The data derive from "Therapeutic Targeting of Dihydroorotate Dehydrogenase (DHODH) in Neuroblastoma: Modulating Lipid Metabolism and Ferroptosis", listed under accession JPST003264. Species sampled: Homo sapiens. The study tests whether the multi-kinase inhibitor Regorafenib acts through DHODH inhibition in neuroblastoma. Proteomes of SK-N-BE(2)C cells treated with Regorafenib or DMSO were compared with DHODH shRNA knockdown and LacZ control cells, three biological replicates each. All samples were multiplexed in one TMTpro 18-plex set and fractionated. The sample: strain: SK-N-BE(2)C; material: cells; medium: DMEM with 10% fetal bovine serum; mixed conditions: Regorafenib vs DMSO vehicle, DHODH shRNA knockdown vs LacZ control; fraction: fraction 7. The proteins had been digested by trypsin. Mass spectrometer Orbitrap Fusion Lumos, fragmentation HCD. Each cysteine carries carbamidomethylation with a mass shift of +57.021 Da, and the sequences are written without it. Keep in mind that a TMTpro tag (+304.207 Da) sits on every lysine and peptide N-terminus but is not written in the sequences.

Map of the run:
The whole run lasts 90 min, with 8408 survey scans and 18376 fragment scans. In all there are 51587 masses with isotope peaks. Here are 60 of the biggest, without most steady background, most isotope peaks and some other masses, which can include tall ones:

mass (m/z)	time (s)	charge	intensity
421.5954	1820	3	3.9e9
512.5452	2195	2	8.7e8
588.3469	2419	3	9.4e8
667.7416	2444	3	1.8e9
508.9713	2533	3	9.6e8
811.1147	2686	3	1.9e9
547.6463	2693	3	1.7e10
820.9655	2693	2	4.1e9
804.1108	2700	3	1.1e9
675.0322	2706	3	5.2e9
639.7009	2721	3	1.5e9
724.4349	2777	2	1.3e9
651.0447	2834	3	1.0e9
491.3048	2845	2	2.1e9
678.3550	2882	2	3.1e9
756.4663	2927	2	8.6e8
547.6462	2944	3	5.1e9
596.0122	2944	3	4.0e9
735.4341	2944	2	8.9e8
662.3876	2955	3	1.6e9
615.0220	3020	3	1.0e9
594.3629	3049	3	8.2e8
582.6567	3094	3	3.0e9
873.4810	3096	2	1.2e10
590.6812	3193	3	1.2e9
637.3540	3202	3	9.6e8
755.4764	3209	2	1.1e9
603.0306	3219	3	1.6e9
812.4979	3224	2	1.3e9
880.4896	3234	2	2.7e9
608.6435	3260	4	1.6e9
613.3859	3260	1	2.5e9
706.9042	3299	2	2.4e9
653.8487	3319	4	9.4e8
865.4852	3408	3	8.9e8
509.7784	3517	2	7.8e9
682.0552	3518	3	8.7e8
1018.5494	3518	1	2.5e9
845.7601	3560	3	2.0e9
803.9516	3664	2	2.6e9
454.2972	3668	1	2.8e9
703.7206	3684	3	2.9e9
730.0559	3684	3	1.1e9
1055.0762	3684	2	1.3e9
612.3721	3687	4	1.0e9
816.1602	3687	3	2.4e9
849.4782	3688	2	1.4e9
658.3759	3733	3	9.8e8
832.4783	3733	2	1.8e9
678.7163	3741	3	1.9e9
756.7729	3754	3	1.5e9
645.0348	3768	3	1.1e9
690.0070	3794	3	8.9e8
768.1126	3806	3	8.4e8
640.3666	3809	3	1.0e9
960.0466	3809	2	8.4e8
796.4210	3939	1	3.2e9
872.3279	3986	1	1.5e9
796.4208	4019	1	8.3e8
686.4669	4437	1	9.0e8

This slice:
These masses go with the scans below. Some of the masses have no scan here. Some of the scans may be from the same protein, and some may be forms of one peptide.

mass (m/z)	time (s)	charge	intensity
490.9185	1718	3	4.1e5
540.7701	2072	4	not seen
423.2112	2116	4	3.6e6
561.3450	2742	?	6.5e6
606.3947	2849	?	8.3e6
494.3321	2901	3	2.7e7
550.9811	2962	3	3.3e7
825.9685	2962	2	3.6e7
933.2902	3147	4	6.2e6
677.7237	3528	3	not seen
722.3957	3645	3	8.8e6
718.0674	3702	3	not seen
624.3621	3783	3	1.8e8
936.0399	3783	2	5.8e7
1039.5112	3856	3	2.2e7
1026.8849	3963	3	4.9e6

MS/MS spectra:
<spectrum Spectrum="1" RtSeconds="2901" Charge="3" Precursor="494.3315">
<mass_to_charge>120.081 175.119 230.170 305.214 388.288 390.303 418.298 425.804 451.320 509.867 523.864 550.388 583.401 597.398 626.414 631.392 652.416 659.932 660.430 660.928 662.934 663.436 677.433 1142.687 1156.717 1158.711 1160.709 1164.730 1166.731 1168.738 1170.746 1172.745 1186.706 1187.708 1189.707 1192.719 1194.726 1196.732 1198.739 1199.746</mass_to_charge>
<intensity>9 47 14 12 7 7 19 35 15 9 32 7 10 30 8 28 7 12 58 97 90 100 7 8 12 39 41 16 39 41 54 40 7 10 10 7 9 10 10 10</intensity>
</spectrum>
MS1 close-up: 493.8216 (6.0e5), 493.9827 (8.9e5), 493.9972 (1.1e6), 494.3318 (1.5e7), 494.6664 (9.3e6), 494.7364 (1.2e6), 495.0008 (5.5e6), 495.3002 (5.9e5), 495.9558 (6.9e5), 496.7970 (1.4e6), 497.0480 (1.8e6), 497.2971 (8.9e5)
Hits:
* LKPVFIR, very high
Peak assignments:
| m/z | ion |
|---|---|
| 175.119 | y1 |
| 425.804 | b2++ |
| 523.864 | b4++ |
| 597.398 | b5++ |
| 631.392 | y5 |
| 418.298 | b1 |
| 305.214 | tag ion |
| 120.081 | imm F |
| 390.303 | a1 |

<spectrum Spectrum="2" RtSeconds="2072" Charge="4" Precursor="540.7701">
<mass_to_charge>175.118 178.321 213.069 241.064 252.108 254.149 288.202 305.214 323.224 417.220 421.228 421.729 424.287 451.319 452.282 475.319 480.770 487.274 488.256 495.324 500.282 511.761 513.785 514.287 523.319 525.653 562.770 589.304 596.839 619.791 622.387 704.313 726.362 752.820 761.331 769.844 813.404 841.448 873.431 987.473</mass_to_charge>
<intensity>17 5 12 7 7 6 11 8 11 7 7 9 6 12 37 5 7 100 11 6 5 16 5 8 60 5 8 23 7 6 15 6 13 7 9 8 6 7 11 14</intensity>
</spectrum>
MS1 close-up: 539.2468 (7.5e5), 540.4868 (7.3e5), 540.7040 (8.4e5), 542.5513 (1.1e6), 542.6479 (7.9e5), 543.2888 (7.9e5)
Hits:
* FAVNGENHNFHTANQR, very high
Peak assignments:
| m/z | ion |
|---|---|
| 523.319 | b2 |
| 452.282 | b1 |
| 589.304 | y5 |
| 175.118 | y1 |
| 622.387 | b3 |
| 987.473 | y8 |
| 726.362 | y6 |
| 873.431 | y7 |
| 488.256 | y4 |
| 761.331 | y13-NH3++ |
| 769.844 | y13++ |
| 562.770 | y9++ |
| 305.214 | tag ion |
| 417.220 | y3 |
| 252.108 | internal NH |
| 424.287 | a1 |
| 495.324 | a2 |
| 704.313 | y12-NH3++ |
| 619.791 | y10++ |

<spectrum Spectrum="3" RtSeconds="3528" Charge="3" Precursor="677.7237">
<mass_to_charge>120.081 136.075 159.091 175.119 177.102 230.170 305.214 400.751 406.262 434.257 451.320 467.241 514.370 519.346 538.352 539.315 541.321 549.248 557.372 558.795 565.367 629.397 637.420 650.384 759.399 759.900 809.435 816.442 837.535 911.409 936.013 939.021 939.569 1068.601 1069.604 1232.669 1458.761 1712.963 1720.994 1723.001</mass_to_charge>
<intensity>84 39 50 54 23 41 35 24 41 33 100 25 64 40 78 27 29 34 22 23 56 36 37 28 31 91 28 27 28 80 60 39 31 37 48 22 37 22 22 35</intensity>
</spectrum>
Hits:
* RLPEYPQVDDLLLR, high
Peak assignments:
| m/z | ion |
|---|---|
| 514.370 | y4 |
| 175.119 | y1 |
| 1069.604 | y9 M+1 |
| 136.075 | imm Y |
| 1068.601 | y9 |
| 629.397 | y5 |
| 305.214 | tag ion |
| 759.399 | b10++ |
| 400.751 | b4++ |
| 557.372 | b2-NH3 |

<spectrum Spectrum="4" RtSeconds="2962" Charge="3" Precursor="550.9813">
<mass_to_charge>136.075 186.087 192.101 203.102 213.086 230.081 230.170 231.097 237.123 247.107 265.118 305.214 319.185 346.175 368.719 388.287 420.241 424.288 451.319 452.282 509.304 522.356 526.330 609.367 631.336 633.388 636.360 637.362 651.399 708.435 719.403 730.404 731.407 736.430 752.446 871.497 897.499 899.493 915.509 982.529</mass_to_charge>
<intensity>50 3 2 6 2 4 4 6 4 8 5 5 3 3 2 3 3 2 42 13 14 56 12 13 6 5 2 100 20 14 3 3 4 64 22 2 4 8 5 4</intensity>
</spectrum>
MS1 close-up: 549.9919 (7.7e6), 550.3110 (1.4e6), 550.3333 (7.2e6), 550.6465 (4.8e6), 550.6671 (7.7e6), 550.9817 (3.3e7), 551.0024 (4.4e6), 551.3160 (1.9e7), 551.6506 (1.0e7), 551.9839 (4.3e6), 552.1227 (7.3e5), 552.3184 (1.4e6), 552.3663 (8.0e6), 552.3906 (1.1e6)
Hits:
* FGQVYTEAK, very high
Peak assignments:
| m/z | ion |
|---|---|
| 637.362 | b3 |
| 736.430 | b4 |
| 522.356 | y2 |
| 136.075 | imm Y |
| 451.319 | y1 |
| 752.446 | y4 |
| 651.399 | y3 |
| 509.304 | b2 |
| 708.435 | a4 |
| 452.282 | b1 |
| 609.367 | a3 |
| 247.107 | internal YT-H2O |
| 899.493 | b5 |
| 231.097 | internal TE |
| 203.102 | internal TE-CO |
| 305.214 | tag ion |
| 265.118 | internal YT |
| 633.388 | y3-H2O |
| 915.509 | y5 |
| 982.529 | b6-H2O |
| 237.123 | internal YT-CO |
| 897.499 | y5-H2O |
| 186.087 | internal GQ |
| 719.403 | b4-NH3 |
| 871.497 | a5 |
| 213.086 | internal TE-H2O |
| 424.288 | a1 |

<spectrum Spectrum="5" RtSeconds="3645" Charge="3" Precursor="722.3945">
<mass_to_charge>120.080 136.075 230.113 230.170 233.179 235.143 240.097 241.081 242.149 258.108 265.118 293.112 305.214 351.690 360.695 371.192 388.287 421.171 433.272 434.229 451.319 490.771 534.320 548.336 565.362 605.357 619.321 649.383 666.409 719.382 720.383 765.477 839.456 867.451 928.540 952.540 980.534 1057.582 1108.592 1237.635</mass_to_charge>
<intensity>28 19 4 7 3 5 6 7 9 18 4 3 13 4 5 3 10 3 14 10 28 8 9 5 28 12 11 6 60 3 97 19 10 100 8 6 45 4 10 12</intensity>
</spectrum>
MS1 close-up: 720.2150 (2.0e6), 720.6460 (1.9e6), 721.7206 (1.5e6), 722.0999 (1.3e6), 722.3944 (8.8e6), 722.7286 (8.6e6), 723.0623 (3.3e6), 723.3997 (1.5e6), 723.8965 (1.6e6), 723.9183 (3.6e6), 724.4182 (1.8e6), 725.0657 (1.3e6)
Hits:
* QTADFLQEYVTNK, very high
Peak assignments:
| m/z | ion |
|---|---|
| 867.451 | b5 |
| 720.383 | b4 |
| 666.409 | y3 |
| 980.534 | b6 |
| 120.080 | imm F |
| 565.362 | y2 |
| 451.319 | y1 |
| 765.477 | y4 |
| 136.075 | imm Y |
| 258.108 | internal QE |
| 433.272 | b1 |
| 305.214 | tag ion |
| 1237.635 | b8 |
| 605.357 | b3 |
| 1108.592 | b7 |
| 839.456 | a5 |
| 534.320 | b2 |
| 242.149 | internal LQ |
| 928.540 | y5 |
| 952.540 | a6 |
| 649.383 | y3-NH3 |
| 240.097 | internal QE-H2O |
| 548.336 | y2-NH3 |
| 230.113 | internal QE-CO |
| 265.118 | internal EY-CO |
| 1057.582 | y6 |
| 293.112 | internal EY |
| 371.192 | internal LQE |
| 421.171 | internal QEY |

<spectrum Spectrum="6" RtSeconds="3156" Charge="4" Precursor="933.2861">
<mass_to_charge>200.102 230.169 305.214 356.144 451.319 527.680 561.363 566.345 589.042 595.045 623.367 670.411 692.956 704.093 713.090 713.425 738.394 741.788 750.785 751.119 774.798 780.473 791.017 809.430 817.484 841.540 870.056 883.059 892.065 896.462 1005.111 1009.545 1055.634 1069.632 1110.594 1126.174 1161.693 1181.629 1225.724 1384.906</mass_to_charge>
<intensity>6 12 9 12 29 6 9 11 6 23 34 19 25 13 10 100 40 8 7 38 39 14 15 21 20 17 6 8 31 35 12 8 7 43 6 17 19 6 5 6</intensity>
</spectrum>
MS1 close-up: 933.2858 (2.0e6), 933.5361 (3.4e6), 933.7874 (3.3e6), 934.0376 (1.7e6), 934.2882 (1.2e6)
Hits:
* KQSKPVTTPEEIAQVATISAN(+0.98)GDK, very high
Peak assignments:
| m/z | ion |
|---|---|
| 713.425 | b11+++ |
| 1069.632 | b11++ |
| 738.394 | y4 |
| 774.798 | b13+++ |
| 751.119 | b12+++ |
| 896.462 | y6 |
| 623.367 | y3 |
| 892.065 | b8++ |
| 451.319 | y1 |
| 692.956 | b4++ |
| 595.045 | b8+++ |
| 809.430 | y5 |
| 817.484 | b14+++ |
| 670.411 | b10+++ |
| 1161.693 | b13++ |
| 1126.174 | b12++ |
| 841.540 | b7++ |
| 791.017 | b6++ |
| 1005.111 | b10++ |
| 356.144 | internal PEE |
| 566.345 | y2 |
| 561.363 | b7+++ |
| 305.214 | tag ion |
| 883.059 | b8-H2O++ |
| 1009.545 | y7 |
| 1181.629 | y9 |
| 200.102 | internal AQ |
| 1384.906 | b4 |
| 527.680 | b6+++ |
| 1110.594 | y8 |
| 1225.724 | b14++ |

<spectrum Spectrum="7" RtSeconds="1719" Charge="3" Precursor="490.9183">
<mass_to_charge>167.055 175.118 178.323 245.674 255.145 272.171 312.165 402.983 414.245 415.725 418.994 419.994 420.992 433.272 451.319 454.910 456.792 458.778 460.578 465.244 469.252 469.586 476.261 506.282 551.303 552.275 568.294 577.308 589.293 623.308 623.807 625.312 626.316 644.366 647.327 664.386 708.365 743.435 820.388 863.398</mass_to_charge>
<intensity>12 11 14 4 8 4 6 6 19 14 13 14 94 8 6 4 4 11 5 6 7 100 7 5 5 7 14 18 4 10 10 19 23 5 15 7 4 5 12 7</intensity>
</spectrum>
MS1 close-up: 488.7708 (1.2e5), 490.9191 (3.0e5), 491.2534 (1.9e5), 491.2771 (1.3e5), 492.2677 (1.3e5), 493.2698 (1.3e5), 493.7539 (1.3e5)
Hits:
* M(+15.99)RGNDTFGPR, high
Peak assignments:
| m/z | ion |
|---|---|
| 469.586 | prec-CH4SO+++ |
| 577.308 | y5 |
| 175.118 | y1 |
| 255.145 | y2-NH3 |
| 476.261 | y4 |
| 863.398 | y8 |
| 312.165 | y3-NH3 |
| 272.171 | y2 |
Looks chimeric with: QM(+15.99)QVLHPAAR, charge 3, m/z 490.94; its peaks: y4 414.245, y5 551.303, y6 664.386, b3 708.365

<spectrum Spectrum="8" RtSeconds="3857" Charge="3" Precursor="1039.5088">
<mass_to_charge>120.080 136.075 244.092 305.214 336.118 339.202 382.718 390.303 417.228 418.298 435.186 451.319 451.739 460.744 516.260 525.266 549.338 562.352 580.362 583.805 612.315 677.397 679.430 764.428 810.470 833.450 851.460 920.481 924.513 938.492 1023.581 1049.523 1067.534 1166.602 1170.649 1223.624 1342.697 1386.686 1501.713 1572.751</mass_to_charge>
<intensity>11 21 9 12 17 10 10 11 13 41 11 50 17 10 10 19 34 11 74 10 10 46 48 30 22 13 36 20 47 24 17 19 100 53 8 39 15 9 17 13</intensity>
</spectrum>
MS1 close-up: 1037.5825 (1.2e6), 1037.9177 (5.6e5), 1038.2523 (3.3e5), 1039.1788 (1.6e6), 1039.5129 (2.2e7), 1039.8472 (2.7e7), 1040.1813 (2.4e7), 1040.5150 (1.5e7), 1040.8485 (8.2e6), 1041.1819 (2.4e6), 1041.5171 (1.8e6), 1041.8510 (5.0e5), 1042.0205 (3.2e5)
Hits:
* IMQSSSEVGYDAMAGDFVNMVEK, very high
Peak assignments:
| m/z | ion |
|---|---|
| 1067.534 | b7 |
| 580.362 | y2 |
| 1166.602 | b8 |
| 451.319 | y1 |
| 679.430 | y3 |
| 924.513 | y5 |
| 677.397 | b3 |
| 418.298 | b1 |
| 1223.624 | b9 |
| 851.460 | b5 |
| 549.338 | b2 |
| 764.428 | b4 |
| 938.492 | b6 |
| 810.470 | y4 |
| 136.075 | imm Y |
| 920.481 | b6-H2O |
| 1049.523 | b7-H2O |
| 336.118 | internal GYD |
| 1023.581 | y6 |
| 1501.713 | b11 |
| 1342.697 | y9 |
| 833.450 | b5-H2O |
| 1572.751 | b12 |
| 305.214 | tag ion |
| 435.186 | internal VGYD |
| 390.303 | a1 |
| 120.080 | imm F |
| 562.352 | y2-H2O |
| 1386.686 | b10 |
| 244.092 | internal AGD |
| 1170.649 | y7 |

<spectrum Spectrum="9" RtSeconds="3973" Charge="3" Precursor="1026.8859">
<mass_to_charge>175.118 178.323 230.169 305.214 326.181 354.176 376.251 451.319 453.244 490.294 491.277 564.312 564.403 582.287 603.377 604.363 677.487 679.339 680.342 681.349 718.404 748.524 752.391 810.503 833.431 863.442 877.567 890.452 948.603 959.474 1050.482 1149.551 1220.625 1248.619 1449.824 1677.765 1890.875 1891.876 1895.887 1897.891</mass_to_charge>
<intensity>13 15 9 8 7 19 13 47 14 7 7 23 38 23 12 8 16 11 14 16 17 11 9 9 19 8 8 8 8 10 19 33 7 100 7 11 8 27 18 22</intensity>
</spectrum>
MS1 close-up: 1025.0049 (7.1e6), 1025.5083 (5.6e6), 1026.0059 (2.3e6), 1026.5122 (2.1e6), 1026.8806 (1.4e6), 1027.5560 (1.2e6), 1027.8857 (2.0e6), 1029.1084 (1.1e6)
Hits:
* NAIDDGCVVPGAGAVEVAMAEALIK, very high
Peak assignments:
| m/z | ion |
|---|---|
| 1248.619 | b9 |
| 451.319 | y1 |
| 564.403 | y2 |
| 1149.551 | b8 |
| 354.176 | internal PGAGA |
| 1050.482 | b7 |
| 833.431 | b5 |
| 718.404 | b4 |
| 677.487 | y3 |
| 453.244 | internal PGAGAV |
| 603.377 | b3 |
| 748.524 | y4 |
| 948.603 | y6 |
| 890.452 | b6 |
| 877.567 | y5 |
| 305.214 | tag ion |
| 490.294 | b2 |
| 1220.625 | a9 |

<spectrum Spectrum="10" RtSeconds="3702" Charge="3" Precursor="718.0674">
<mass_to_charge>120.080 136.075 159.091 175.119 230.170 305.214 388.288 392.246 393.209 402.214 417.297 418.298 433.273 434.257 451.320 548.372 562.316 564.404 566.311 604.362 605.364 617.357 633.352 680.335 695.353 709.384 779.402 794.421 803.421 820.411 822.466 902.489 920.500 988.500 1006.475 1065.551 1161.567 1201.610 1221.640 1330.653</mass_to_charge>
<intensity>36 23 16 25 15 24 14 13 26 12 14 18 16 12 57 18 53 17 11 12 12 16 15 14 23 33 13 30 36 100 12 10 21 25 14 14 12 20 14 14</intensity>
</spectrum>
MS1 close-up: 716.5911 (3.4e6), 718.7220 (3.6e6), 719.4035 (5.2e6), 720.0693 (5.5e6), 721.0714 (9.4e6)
Hits: no peptide assigned

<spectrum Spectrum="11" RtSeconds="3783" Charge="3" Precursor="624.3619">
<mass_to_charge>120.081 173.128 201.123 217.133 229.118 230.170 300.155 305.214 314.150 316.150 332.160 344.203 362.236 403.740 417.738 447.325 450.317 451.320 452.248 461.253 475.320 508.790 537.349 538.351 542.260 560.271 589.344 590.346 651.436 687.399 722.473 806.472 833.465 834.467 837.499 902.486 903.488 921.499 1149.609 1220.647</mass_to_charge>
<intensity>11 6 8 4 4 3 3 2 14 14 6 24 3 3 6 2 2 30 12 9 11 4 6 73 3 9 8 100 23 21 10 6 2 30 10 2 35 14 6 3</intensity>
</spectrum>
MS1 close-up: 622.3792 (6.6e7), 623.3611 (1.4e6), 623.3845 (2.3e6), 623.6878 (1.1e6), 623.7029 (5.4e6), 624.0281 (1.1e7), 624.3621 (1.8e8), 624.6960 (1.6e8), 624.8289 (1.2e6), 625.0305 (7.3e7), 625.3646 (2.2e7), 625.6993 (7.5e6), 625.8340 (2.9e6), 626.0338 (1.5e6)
Hits:
* GIDPFSLDALSK, very high
Peak assignments:
| m/z | ion |
|---|---|
| 590.346 | b3 |
| 538.351 | y2 |
| 903.488 | b6-H2O |
| 451.320 | y1 |
| 834.467 | b5 |
| 651.436 | y3 |
| 687.399 | b4 |
| 316.150 | internal SLD |
| 921.499 | b6 |
| 314.150 | internal PFS-H2O |
| 120.081 | imm F |
| 475.320 | b2 |
| 837.499 | y5 |
| 722.473 | y4 |
| 560.271 | internal PFSLD |
| 201.123 | internal SL |
| 806.472 | a5 |
| 173.128 | internal SL-CO |
| 332.160 | internal PFS |
| 1149.609 | b8 |
| 229.118 | internal ID |
| 1220.647 | b9 |
| 362.236 | b1 |
| 300.155 | internal LDA |
| 305.214 | tag ion |
| 447.325 | a2 |

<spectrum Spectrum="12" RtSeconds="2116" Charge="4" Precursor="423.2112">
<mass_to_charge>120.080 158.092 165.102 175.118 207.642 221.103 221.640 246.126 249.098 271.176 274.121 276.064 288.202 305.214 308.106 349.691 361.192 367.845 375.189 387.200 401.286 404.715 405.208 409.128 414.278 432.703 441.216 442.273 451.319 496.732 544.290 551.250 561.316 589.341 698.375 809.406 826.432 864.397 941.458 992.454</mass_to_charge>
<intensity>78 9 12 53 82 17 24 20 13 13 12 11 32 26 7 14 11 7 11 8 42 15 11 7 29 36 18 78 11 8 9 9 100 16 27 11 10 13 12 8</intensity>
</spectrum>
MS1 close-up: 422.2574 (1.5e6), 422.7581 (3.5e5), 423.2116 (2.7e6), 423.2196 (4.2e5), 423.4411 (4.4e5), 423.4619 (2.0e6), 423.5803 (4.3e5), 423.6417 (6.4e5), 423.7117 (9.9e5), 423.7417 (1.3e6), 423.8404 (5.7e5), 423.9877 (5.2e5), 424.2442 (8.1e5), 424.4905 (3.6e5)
Hits:
* HFCDQHCLLR, very high
Peak assignments:
| m/z | ion |
|---|---|
| 561.316 | y4 |
| 120.080 | imm F |
| 442.273 | b1 |
| 175.118 | y1 |
| 401.286 | y3 |
| 432.703 | b4++ |
| 288.202 | y2 |
| 414.278 | a1 |
| 698.375 | y5 |
| 305.214 | tag ion |
| 221.640 | b1++ |
| 246.126 | internal CL-CO |
| 589.341 | b2 |
| 349.691 | y5++ |
| 271.176 | y2-NH3 |
| 864.397 | b4 |
| 941.458 | y7 |
| 274.121 | internal CL |
| 405.208 | y6-NH3++ |
| 276.064 | internal CD |
| 809.406 | y6-NH3 |
| 375.189 | b3++ |
| 826.432 | y6 |
| 158.092 | y1-NH3 |
| 544.290 | y4-NH3 |
| 551.250 | y8++ |
| 496.732 | b5++ |
| 992.454 | b5 |
| 308.106 | internal FC |

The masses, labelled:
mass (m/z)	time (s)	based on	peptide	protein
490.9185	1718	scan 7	M(+15.99)RGNDTFGPR	AKAP8L
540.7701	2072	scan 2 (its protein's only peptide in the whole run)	FAVNGENHNFHTANQR	PROX1 (rests on one peptide)
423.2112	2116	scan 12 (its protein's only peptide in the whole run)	HFCDQHCLLR	ZMYM2 (rests on one peptide)
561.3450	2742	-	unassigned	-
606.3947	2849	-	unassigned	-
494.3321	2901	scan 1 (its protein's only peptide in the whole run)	LKPVFIR	MFAP1 (rests on one peptide)
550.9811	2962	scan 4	FGQVYTEAK	STT3A
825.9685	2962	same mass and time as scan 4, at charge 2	FGQVYTEAK	STT3A
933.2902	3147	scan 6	KQSKPVTTPEEIAQVATISAN(+0.98)GDK	HSPD1
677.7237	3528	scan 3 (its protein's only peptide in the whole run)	RLPEYPQVDDLLLR	EIF2B4 (rests on one peptide)
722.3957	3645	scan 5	QTADFLQEYVTNK	AKAP8L
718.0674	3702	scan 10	unassigned	-
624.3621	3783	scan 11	GIDPFSLDALSK	CCT6A
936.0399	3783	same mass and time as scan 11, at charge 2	GIDPFSLDALSK	CCT6A
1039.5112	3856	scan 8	IMQSSSEVGYDAMAGDFVNMVEK	HSPD1
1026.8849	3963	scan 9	NAIDDGCVVPGAGAVEVAMAEALIK	CCT6A

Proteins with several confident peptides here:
- Scans 5 and 7: 2 peptides of A-kinase anchor protein 8-like (AKAP8L, Q9ULX6). These scans cover residues 170-179 and 427-439 of its 646 residues.
- Scans 6 and 8: 2 peptides of 60 kDa heat shock protein, mitochondrial (HSPD1, P10809). These scans cover residues 157-180 and 494-516 of its 573 residues.
- Scans 9 and 11: 2 peptides of T-complex protein 1 subunit zeta (CCT6A, P40227). These scans cover residues 296-307 and 400-424 of its 531 residues.